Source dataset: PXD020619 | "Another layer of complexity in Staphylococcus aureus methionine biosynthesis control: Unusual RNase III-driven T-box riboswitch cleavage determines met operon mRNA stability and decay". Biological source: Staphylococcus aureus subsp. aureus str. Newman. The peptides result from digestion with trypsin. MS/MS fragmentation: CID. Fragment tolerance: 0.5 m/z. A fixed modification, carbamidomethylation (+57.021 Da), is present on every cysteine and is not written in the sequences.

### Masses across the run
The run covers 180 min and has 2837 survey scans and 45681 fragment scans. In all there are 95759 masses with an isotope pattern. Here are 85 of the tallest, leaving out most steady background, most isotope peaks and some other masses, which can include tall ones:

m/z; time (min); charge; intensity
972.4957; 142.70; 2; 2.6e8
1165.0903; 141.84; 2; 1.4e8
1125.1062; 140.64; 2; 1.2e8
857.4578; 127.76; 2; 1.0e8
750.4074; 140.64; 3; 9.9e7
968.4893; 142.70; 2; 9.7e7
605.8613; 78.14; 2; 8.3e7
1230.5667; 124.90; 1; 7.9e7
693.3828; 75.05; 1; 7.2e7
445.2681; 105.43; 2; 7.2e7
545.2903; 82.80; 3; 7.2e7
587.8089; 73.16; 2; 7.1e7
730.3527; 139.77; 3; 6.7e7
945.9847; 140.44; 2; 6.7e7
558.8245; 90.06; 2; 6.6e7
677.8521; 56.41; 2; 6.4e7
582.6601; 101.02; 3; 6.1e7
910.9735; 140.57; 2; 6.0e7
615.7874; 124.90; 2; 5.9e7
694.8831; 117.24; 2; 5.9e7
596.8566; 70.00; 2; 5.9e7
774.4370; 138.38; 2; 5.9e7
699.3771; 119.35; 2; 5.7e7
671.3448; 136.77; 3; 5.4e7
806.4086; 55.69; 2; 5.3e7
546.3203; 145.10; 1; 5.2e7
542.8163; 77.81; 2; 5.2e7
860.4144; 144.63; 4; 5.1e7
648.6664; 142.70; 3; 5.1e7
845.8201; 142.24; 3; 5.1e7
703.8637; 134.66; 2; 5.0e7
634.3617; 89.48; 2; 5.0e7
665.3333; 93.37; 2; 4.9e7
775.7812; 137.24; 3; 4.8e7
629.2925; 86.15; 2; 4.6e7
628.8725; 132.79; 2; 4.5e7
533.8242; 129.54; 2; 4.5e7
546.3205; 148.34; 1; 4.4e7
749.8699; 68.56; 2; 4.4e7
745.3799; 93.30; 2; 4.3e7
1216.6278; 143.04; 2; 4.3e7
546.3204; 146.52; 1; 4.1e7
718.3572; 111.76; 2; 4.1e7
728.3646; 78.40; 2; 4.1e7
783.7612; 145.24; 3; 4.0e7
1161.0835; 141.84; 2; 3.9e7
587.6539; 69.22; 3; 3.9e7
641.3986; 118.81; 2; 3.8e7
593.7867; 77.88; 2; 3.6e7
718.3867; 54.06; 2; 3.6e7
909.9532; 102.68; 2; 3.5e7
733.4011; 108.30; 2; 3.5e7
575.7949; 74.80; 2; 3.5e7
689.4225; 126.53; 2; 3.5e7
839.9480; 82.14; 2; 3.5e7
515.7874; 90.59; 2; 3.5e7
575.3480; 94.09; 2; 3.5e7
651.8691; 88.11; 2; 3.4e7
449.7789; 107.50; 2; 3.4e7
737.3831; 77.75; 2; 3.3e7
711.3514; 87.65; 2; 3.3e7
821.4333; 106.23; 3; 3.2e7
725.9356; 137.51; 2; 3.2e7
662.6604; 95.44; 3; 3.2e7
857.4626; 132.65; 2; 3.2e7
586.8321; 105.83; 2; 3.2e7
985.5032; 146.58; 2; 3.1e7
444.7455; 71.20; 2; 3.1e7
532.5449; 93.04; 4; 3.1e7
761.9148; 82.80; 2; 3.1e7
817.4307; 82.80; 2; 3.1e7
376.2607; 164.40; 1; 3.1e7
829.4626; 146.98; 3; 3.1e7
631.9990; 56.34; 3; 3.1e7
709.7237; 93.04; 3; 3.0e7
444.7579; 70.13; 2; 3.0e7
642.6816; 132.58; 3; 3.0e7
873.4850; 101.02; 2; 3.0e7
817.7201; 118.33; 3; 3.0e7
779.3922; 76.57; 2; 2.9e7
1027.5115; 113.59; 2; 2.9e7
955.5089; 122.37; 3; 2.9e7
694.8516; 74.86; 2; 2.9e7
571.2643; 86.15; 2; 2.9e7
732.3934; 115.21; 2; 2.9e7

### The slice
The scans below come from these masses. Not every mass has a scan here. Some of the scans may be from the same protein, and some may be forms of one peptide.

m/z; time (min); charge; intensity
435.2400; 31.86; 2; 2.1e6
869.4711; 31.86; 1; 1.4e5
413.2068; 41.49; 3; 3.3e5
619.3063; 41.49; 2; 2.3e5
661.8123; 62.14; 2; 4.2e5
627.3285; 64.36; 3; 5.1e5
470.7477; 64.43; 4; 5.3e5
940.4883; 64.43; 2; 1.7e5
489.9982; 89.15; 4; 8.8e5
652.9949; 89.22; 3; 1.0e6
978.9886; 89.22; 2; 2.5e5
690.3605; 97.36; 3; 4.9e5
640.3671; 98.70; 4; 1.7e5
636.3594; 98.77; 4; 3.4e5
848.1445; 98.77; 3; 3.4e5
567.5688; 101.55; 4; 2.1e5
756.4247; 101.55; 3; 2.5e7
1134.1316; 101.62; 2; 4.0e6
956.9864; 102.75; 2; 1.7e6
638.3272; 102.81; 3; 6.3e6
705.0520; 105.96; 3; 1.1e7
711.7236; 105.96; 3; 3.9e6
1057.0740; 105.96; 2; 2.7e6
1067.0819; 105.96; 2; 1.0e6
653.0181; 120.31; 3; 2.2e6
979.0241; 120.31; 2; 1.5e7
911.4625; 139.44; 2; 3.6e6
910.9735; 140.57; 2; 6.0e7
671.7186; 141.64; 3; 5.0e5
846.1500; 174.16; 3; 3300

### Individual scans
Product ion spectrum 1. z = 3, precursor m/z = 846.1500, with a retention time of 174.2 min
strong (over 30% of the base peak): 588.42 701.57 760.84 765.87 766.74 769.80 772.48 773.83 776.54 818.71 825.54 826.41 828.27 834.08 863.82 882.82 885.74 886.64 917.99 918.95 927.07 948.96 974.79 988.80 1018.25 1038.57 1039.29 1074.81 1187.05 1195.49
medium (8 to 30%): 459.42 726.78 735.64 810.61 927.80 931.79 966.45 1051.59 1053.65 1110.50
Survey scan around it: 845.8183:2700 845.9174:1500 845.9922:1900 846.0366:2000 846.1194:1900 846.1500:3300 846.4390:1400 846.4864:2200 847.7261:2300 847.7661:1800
Putative peptide: KVVQDQIALAINEEVLALEAAGIK via the M+1 peak, low, 60%; or KVVQDQIALAIN[+0.9840]EEVLALEAAGIK, very low, 20%
From: 5-methyltetrahydropteroyltriglutamate--homocysteine methyltransferase (metE, A6QE38), if the peptide is right
Labelled peaks (best match): y5 (459.42) | y6 (588.42) | y7 (701.57) | y14-18(2+) (726.78) | y14(2+) (735.64) | y8 (772.48) | b14(2+) (776.54) | b15(2+) (826.41) | b16(2+) or b8 (882.82) | y9 (885.74) | y9 isotope (886.64) | b17(2+) (917.99) | b18(2+) (974.79) | b19(2+) (1039.29) | b20(2+) (1074.81) | b21(2+) (1110.50) | b23(2+) (1195.49)

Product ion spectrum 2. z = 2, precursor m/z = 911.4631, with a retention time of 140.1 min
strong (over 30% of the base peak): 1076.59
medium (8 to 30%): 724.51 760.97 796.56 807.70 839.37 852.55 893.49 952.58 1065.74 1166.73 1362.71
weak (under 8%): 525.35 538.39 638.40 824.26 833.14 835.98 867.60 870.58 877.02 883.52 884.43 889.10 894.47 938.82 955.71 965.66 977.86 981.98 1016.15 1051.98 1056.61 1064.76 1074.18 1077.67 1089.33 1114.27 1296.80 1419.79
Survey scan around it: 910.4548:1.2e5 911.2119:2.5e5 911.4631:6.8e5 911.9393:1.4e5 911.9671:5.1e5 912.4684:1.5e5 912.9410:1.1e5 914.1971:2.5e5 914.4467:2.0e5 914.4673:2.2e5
Putative peptide: GMLTGPVTILN[+0.9840]WSFER, very high, 98%
From: 5-methyltetrahydropteroyltriglutamate--homocysteine methyltransferase (metE, A6QE38)
Labelled peaks: y4 (538.39) | b7-18 (638.40) | y5 (724.51) | y13(2+) (760.97) | y6 (839.37) | b9-18 (852.55) | b9 (870.58) | y7 (952.58) | a10 (955.71) | b10-18 (965.66) | y8 (1065.74) | y9 (1166.73) | y11 (1362.71) | y12 (1419.79)

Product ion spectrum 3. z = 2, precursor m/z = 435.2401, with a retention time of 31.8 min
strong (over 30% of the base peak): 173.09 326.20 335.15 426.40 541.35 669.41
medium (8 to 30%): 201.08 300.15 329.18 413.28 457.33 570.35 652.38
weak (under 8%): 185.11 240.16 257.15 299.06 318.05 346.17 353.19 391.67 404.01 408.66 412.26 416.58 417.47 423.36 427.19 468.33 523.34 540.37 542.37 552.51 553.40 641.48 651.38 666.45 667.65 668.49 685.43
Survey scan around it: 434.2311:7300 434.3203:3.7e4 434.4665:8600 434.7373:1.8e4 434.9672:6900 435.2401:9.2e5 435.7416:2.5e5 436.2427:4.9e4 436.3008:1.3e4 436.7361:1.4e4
Putative peptide: SLQQIDR[+10.0083], very high, 99%
From: 5-methyltetrahydropteroyltriglutamate--homocysteine methyltransferase (metE, A6QE38)
Labelled peaks: a2 (173.09) | y1 (185.11) | b2 (201.08) | y2 (300.15) | b3 (329.18) | y5(2+) (335.15) | y6(2+) (391.67) | y3 (413.28) | parent-18(2+) (426.40) | b4 (457.33) | y4 (541.35) | b5-17 (553.40) | b5 (570.35) | y5-17 (652.38) | b6-17 (668.49) | y5 (669.41) | b6 (685.43)

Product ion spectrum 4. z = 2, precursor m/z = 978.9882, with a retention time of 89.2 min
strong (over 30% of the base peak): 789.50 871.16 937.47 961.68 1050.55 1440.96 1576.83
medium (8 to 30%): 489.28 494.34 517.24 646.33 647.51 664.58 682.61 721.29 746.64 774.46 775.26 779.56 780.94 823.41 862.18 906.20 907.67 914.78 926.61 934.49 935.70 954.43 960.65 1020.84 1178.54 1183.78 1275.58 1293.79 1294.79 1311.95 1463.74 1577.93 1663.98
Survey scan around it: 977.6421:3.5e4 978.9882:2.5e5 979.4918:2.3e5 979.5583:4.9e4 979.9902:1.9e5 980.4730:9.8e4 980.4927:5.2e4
Putative peptide: SEYHEQYLKDAVLSFK, very high, 99%
From: 5-methyltetrahydropteroyltriglutamate--homocysteine methyltransferase (metE, A6QE38)
Labelled peaks: a4 (489.28) | y4 (494.34) | b4 (517.24) | b5 (646.33) | y6 (664.58) | y12(2+) (721.29) | b6 (774.46) | b6 isotope (775.26) | y7 (779.56) | y13(2+) (789.50) | y14-18(2+) (862.18) | y14(2+) (871.16) | b15(2+) (906.20) | y8 (907.67) | y15-18(2+) (926.61) | y15(2+) (935.70) | b7 (937.47) | y9 (1020.84) | b8 (1050.55) | b9 (1178.54) | y10 (1183.78) | y11-18 or b10 (1293.79) | y11 (1311.95) | y12 (1440.96) | b12 (1463.74) | b13 (1576.83) | y13 (1577.93) | b14 (1663.98)

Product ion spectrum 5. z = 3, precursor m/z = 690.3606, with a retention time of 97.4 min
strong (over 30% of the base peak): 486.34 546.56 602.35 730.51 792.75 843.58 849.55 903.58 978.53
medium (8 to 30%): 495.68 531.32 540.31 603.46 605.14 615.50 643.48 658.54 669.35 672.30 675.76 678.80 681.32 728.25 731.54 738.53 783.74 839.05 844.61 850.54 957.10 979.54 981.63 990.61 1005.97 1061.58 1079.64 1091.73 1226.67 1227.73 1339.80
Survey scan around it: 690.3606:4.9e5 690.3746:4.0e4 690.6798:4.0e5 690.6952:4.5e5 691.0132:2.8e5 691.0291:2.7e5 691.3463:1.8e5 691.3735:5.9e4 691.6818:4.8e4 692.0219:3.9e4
Putative peptide: RITDEAYETFLKNEIAR, very high, 99%
From: 5-methyltetrahydropteroyltriglutamate--homocysteine methyltransferase (metE, A6QE38)
Labelled peaks: b4 (486.34) | b9-18(2+) (531.32) | b9(2+) (540.31) | y9(2+) (546.56) | y5 (602.35) | y5 isotope (603.46) | b5 (615.50) | b6-17 (669.35) | y12(2+) (728.25) | y6 (730.51) | y6 isotope (731.54) | y13(2+) (792.75) | y7 (843.58) | y7 isotope (844.61) | b7 (849.55) | b7 isotope (850.54) | b15-18(2+) (903.58) | y16(2+) (957.10) | b8 (978.53) | b8 isotope (979.54) | y8 (990.61) | b9-18 (1061.58) | b9 (1079.64) | y9 (1091.73) | b10 (1226.67) | b10 isotope (1227.73) | b11 (1339.80)

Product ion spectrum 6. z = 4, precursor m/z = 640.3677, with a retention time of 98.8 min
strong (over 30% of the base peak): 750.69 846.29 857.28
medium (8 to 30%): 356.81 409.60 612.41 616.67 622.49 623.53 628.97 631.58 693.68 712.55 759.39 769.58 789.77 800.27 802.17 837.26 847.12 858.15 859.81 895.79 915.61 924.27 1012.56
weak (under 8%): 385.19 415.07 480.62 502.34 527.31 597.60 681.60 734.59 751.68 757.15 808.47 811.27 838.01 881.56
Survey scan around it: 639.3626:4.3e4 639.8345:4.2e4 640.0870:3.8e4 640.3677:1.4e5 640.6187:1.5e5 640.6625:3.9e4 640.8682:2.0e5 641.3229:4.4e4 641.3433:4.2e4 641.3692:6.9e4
Putative peptide: FK[+8.0142]YAQSLNVNAHPVIVGPITFVK[+8.0142], very high, 99%
From: 5-methyltetrahydropteroyltriglutamate--homocysteine methyltransferase (metE, A6QE38)
Labelled peaks: y6(2+) (356.81) | y4 (502.34) | b17(3+) (616.67) | y13(2+) (693.68) | y6 (712.55) | y14(2+) (750.69) | y21(3+) (759.39) | y7 (769.58) | b14(2+) (789.77) | y15(2+) (800.27) | b15-18(2+) (837.26) | b15(2+) (846.29) | y16(2+) (857.28) | b16(2+) (895.79) | b17(2+) (924.27)

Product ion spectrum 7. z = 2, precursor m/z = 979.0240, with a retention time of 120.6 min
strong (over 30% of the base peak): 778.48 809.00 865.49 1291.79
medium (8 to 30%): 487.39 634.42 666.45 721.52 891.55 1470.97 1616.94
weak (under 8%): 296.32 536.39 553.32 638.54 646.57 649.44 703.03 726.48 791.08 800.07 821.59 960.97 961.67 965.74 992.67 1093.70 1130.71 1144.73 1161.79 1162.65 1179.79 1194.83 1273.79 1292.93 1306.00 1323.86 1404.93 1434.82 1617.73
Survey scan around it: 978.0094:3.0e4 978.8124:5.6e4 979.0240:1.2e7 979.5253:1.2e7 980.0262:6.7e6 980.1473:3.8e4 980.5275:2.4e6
Putative peptide: LNLPDLPTTTIGSFPQSR, very high, 99%
From: 5-methyltetrahydropteroyltriglutamate--homocysteine methyltransferase (metE, A6QE38)
Labelled peaks: y4 (487.39) | b5-17 (536.39) | b5 (553.32) | y5 (634.42) | a6 (638.54) | y12(2+) (646.57) | b6-17 (649.44) | b6 (666.45) | y13(2+) (703.03) | y6 (721.52) | y7 (778.48) | y15-18(2+) (800.07) | y15(2+) (809.00) | y16(2+) (865.49) | y8 (891.55) | b9 (965.74) | y9 (992.67) | y10 (1093.70) | b11-18 (1161.79) | b11-18 isotope (1162.65) | b11 (1179.79) | y11 (1194.83) | y12-18 (1273.79) | y12 (1291.79) | y12 isotope (1292.93) | b13 (1323.86) | y13 (1404.93) | b14 (1470.97) | y15 (1616.94)

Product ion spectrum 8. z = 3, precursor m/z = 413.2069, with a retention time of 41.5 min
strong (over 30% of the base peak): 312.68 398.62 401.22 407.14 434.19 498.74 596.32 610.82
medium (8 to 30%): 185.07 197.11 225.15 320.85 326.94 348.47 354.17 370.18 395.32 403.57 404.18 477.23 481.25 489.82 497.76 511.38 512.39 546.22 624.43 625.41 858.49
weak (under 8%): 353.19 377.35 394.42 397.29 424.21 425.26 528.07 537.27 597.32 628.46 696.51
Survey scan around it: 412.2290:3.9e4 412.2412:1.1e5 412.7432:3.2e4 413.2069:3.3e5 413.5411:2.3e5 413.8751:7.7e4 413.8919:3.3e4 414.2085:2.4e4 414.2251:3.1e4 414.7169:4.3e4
Putative peptide: QIEAGDFDKSK, very high, 99%
From: 5-methyltetrahydropteroyltriglutamate--homocysteine methyltransferase (metE, A6QE38)
Labelled peaks: b2-17 (225.15) | y5(2+) (312.68) | b3-18 (353.19) | b3-17 (354.17) | y6(2+) (370.18) | y7(2+) (398.62) | parent-18(3+) (407.14) | b4-18 (424.21) | y8(2+) (434.19) | y4 (477.23) | b5-18 (481.25) | y9-18(2+) (489.82) | y9(2+) (498.74) | b10-18(2+) (537.27) | b10(2+) or y10-18(2+) (546.22) | y5 (624.43)

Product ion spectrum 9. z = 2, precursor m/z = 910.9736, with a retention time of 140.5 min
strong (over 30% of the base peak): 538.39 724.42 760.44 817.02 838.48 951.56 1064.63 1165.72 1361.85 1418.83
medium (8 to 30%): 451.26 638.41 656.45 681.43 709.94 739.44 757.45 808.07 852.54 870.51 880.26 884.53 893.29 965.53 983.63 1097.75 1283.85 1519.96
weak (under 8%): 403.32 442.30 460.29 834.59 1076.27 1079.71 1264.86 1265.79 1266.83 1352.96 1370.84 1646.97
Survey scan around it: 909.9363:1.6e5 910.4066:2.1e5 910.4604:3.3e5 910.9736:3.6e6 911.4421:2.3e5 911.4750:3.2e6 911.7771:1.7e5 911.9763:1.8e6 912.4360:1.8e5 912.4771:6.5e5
Against scan 2, the neutral mass is about 0.98 Da lighter. The peaks in common include scan 2's b9, y4 and y5.
Putative peptide: GMLTGPVTILNWSFER, very high, 99%
From: 5-methyltetrahydropteroyltriglutamate--homocysteine methyltransferase (metE, A6QE38)
Labelled peaks: b4 (403.32) | b5-18 (442.30) | y3 (451.26) | b5 (460.29) | y4 (538.39) | b7-18 (638.41) | b7 (656.45) | y11(2+) (681.43) | y12(2+) (709.94) | y5 (724.42) | b8-18 (739.44) | b8 (757.45) | y13(2+) (760.44) | y14-18(2+) (808.07) | y14(2+) (817.02) | y6 (838.48) | b9-18 (852.54) | b9 (870.51) | y7 (951.56) | b10-18 (965.53) | b10 (983.63) | y8 (1064.63) | b11-18 (1079.71) | b11 (1097.75) | y9 (1165.72) | y10 (1264.86) | b12-18 (1265.79) | b12 (1283.85) | b13-18 (1352.96) | y11 (1361.85) | b13 (1370.84) | y12 (1418.83) | y13 (1519.96) | b15 (1646.97)

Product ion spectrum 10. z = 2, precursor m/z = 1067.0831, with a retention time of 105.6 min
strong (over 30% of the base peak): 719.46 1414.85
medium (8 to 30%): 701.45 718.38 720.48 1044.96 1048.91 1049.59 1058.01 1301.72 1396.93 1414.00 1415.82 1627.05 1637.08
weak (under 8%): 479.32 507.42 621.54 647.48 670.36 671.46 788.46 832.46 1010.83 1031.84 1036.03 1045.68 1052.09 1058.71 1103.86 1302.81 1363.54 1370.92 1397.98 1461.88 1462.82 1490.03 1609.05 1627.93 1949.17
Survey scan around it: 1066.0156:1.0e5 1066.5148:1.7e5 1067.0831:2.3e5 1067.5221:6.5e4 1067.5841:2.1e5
Putative peptide: R[+10.0083]LNLPDLPTTTIGSFPQSR[+10.0083], very high, 99%
From: 5-methyltetrahydropteroyltriglutamate--homocysteine methyltransferase (metE, A6QE38)
Labelled peaks: b4 (507.42) | b6-18 (701.45) | b6 (719.46) | b6 isotope (720.48) | y7 (788.46) | b7 (832.46) | parent-18(2+) (1058.01) | y12 (1301.72) | y12 isotope (1302.81) | y13-18 (1396.93) | y13-18 isotope (1397.98) | y13 (1414.85) | y13 isotope (1415.82) | a14 (1461.88) | b14 (1490.03) | y15 (1627.05) | y15 isotope (1627.93) | b15 (1637.08)

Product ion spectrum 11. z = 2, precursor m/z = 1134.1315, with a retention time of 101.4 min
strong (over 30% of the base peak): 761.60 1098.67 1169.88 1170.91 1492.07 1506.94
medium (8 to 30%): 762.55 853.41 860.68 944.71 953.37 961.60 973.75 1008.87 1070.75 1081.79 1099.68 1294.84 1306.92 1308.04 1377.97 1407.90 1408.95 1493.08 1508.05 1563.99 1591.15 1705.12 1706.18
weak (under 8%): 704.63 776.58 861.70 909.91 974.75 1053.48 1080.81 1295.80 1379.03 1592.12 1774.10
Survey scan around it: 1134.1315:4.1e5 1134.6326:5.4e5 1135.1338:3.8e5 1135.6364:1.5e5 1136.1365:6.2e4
Putative peptide: YAQSLNVNAHPVIVGPITFVK, very high, 99%
From: 5-methyltetrahydropteroyltriglutamate--homocysteine methyltransferase (metE, A6QE38)
Labelled peaks: y6 (704.63) | y7 (761.60) | y7 isotope (762.55) | b7 (776.58) | y16(2+) (853.41) | y8 (860.68) | y8 isotope (861.70) | y17(2+) (909.91) | y18(2+) (953.37) | b9 (961.60) | y9 (973.75) | y9 isotope (974.75) | b10-18 (1080.81) | b10 (1098.67) | b10 isotope (1099.68) | y11 (1169.88) | y11 isotope (1170.91) | b12 (1294.84) | b12 isotope (1295.80) | y12 (1306.92) | y12 isotope (1308.04) | y13 (1377.97) | y13 isotope (1379.03) | b13 (1407.90) | b13 isotope (1408.95) | y14 (1492.07) | y14 isotope (1493.08) | b14 (1506.94) | b14 isotope (1508.05) | b15 (1563.99) | y15 (1591.15) | y15 isotope (1592.12) | y16 (1705.12) | y16 isotope (1706.18) | b17 (1774.10)

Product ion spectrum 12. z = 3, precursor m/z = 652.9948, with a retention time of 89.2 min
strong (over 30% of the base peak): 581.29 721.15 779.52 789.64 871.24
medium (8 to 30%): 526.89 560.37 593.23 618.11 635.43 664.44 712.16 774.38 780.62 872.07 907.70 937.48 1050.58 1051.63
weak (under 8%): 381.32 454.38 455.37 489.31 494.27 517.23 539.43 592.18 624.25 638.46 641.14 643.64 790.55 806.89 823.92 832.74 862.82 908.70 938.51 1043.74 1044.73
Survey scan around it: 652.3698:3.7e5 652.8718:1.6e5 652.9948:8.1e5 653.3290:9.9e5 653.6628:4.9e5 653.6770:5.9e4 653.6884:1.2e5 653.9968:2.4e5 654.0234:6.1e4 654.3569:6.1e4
The same neutral mass as scan 4, at another charge and at about the same time. Shared peaks include that scan's b8, y4, y6, y7, y8, y12(2+), y13(2+) and y14(2+).
Putative peptide: SEYHEQYLKDAVLSFK, very high, 99%
From: 5-methyltetrahydropteroyltriglutamate--homocysteine methyltransferase (metE, A6QE38)
Labelled peaks: y3 (381.32) | y8(2+) (454.38) | a4 (489.31) | y4 (494.27) | b4 (517.23) | y13(3+) (526.89) | b10-18(2+) (638.46) | y6 (664.44) | y12-18(2+) (712.16) | y12(2+) (721.15) | b6 (774.38) | y7 (779.52) | y7 isotope (780.62) | y13(2+) (789.64) | y14(2+) (871.24) | y8 (907.70) | y8 isotope (908.70) | b7 (937.48) | b7 isotope (938.51) | b8 (1050.58) | b8 isotope (1051.63)

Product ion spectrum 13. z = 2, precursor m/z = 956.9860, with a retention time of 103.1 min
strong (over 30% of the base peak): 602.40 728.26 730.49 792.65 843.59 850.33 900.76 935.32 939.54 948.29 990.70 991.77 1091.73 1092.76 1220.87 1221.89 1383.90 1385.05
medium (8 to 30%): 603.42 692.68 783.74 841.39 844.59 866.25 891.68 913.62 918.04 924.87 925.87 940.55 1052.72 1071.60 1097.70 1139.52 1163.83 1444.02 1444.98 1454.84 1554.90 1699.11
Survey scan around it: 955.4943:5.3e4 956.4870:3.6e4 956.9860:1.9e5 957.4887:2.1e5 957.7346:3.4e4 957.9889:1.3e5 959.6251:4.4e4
Relative to scan 5, this peptide measures about 156.10 Da lighter. The peaks in common include scan 5's y5, y6, y7, y8, y9, y12(2+) and y13(2+).
Putative peptide: ITDEAYETFLKNEIAR, very high, 99%
From: 5-methyltetrahydropteroyltriglutamate--homocysteine methyltransferase (metE, A6QE38)
Labelled peaks: y5 (602.40) | y5 isotope (603.42) | y11(2+) (692.68) | y12(2+) (728.26) | y6 (730.49) | y13(2+) (792.65) | y7 (843.59) | y7 isotope (844.59) | y14(2+) (850.33) | y15-18(2+) (891.68) | y15(2+) (900.76) | parent-18(2+) (948.29) | y8 (990.70) | y8 isotope (991.77) | y9 (1091.73) | y9 isotope (1092.76) | y10 (1220.87) | y10 isotope (1221.89) | y11 (1383.90) | y11 isotope (1385.05) | y12 (1454.84) | b13 (1554.90) | y14 (1699.11)

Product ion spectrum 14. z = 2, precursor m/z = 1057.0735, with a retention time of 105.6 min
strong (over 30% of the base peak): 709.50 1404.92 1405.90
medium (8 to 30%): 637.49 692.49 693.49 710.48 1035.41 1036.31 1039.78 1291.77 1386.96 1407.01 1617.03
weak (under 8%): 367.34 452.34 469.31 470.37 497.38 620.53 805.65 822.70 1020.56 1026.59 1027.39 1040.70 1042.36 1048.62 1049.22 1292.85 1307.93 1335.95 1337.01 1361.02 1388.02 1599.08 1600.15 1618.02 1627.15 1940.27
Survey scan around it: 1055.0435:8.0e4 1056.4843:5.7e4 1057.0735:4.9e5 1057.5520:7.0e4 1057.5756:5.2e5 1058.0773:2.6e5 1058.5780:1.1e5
Against scan 7, the neutral mass is about 156.10 Da heavier. The peaks in common include that scan's y12, y13 and y15. Shifted by that mass: that scan's b5 to 709.50 (b6 here), b6 to 822.70 (b7 here), b11 to 1335.95 (b12 here), b14 to 1627.15 (b15 here).
Putative peptide: RLNLPDLPTTTIGSFPQSR, high, 90%
From: 5-methyltetrahydropteroyltriglutamate--homocysteine methyltransferase (metE, A6QE38)
Labelled peaks: b3-17 (367.34) | y4-17 (470.37) | b4 (497.38) | y12-18(2+) (637.49) | b6-17 (692.49) | b6-17 isotope (693.49) | b6 (709.50) | b6 isotope (710.48) | b7-17 (805.65) | b7 (822.70) | b9 (1020.56) | y12 (1291.77) | y12 isotope (1292.85) | a12 (1307.93) | b12 (1335.95) | y13-18 (1386.96) | y13 (1404.92) | y13 isotope (1405.90) | y15 (1617.03) | y15 isotope (1618.02) | b15 (1627.15) | y18-17 (1940.27)

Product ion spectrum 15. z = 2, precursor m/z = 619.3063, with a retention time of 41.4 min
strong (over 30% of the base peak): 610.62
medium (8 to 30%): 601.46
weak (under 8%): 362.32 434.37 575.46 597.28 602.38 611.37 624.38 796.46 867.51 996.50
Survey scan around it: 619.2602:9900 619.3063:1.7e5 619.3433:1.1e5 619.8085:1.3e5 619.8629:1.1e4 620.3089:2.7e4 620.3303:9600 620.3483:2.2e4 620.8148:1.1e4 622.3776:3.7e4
Putative peptide: QIEAGDFDKSK, very high, 99%
From: 5-methyltetrahydropteroyltriglutamate--homocysteine methyltransferase (metE, A6QE38)
Labelled peaks: y3 (362.32) | b6-17 (597.28) | parent-18(2+) (610.62) | y5 (624.38) | y7 (796.46) | y8 (867.51) | y9 (996.50)

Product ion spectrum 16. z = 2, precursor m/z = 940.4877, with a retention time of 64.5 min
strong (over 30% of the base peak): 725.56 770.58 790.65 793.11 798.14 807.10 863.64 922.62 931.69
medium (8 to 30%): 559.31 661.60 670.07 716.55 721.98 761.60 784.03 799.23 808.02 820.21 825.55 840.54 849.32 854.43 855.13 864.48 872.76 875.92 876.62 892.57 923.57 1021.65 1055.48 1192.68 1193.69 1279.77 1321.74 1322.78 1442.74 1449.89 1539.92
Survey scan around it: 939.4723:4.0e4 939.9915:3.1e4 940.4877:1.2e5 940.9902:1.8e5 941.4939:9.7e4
Putative peptide: EGLPLR[+10.0083]SEYHEQYLK[+8.0142], very high, 99%
From: 5-methyltetrahydropteroyltriglutamate--homocysteine methyltransferase (metE, A6QE38)
Labelled peaks: y4 (559.31) | b11(2+) (661.60) | b12(2+) (725.56) | b13(2+) (807.10) | y6 (825.55) | b14(2+) (863.64) | y14(2+) (875.92) | b8 (892.57) | parent-18(2+) (931.69) | b9 (1055.48) | b10 (1192.68) | b10 isotope (1193.69) | b11 (1321.74) | b11 isotope (1322.78) | b12 (1449.89)

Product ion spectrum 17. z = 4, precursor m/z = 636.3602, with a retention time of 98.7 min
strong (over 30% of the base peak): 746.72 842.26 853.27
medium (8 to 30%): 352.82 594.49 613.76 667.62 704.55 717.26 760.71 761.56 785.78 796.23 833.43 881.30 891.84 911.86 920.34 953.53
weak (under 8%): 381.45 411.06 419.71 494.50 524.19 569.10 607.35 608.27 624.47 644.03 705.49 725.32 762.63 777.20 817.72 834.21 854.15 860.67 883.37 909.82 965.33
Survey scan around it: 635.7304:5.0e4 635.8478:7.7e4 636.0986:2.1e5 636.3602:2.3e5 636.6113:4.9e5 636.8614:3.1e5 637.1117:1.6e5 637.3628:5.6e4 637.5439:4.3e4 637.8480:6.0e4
Against scan 11, this peptide measures about 275.16 Da heavier. Recurring here: scan 11's y6, y7, y8, y16(2+), y17(2+) and y18(2+).
Putative peptide: FKYAQSLNVNAHPVIVGPITFVK, very high, 99%
From: 5-methyltetrahydropteroyltriglutamate--homocysteine methyltransferase (metE, A6QE38)
Labelled peaks: y6(2+) (352.82) | y7(2+) (381.45) | y4 (494.50) | y5 (607.35) | b17(3+) (613.76) | y6 (704.55) | y6 isotope (705.49) | b6 (725.32) | y14(2+) (746.72) | y7 (761.56) | y7 isotope (762.63) | b14(2+) (785.78) | y15(2+) (796.23) | b15(2+) (842.26) | y16(2+) (853.27) | y8 (860.67) | b16(2+) (891.84) | y17(2+) (909.82) | b17(2+) (920.34) | y18(2+) (953.53)

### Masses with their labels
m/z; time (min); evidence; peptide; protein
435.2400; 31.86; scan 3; SLQQIDR[+10.0083]; metE
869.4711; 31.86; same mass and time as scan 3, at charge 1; SLQQIDR[+10.0083]; metE
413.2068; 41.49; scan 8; QIEAGDFDKSK; metE
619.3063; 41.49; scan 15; QIEAGDFDKSK; metE
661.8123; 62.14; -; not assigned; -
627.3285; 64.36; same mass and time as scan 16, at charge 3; EGLPLR[+10.0083]SEYHEQYLK[+8.0142]; metE
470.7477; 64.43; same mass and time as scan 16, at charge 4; EGLPLR[+10.0083]SEYHEQYLK[+8.0142]; metE
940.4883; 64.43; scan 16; EGLPLR[+10.0083]SEYHEQYLK[+8.0142]; metE
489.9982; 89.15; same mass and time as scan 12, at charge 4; SEYHEQYLKDAVLSFK; metE
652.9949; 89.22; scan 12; SEYHEQYLKDAVLSFK; metE
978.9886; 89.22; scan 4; SEYHEQYLKDAVLSFK; metE
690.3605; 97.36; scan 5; RITDEAYETFLKNEIAR; metE
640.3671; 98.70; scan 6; FK[+8.0142]YAQSLNVNAHPVIVGPITFVK[+8.0142]; metE
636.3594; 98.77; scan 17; FKYAQSLNVNAHPVIVGPITFVK; metE
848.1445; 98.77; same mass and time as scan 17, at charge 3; FKYAQSLNVNAHPVIVGPITFVK; metE
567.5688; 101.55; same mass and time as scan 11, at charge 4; YAQSLNVNAHPVIVGPITFVK; metE
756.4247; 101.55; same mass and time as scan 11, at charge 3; YAQSLNVNAHPVIVGPITFVK; metE
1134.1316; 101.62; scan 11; YAQSLNVNAHPVIVGPITFVK; metE
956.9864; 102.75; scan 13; ITDEAYETFLKNEIAR; metE
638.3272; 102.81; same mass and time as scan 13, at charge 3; ITDEAYETFLKNEIAR; metE
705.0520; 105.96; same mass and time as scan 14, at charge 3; RLNLPDLPTTTIGSFPQSR; metE
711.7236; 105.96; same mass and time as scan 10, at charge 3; R[+10.0083]LNLPDLPTTTIGSFPQSR[+10.0083]; metE
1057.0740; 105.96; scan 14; RLNLPDLPTTTIGSFPQSR; metE
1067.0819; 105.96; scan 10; R[+10.0083]LNLPDLPTTTIGSFPQSR[+10.0083]; metE
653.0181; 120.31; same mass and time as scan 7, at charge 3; LNLPDLPTTTIGSFPQSR; metE
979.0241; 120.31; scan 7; LNLPDLPTTTIGSFPQSR; metE
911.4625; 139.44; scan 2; GMLTGPVTILN[+0.9840]WSFER; metE
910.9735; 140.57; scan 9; GMLTGPVTILNWSFER; metE
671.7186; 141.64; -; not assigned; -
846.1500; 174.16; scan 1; KVVQDQIALAINEEVLALEAAGIK via the M+1 peak (uncertain); metE, if the peptide is right

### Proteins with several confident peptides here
- Scans 2, 3, 4, 5, 6, 7, 8, 9, 10, 11, 12, 13, 14, 15, 16 and 17: 11 peptides of 5-methyltetrahydropteroyltriglutamate--homocysteine methyltransferase (metE, A6QE38). These scans cover residues 141-163, 269-279, 409-427, 440-456, 539-554, 594-615 and 700-706 of its 742 residues. Scan 1 may belong here too.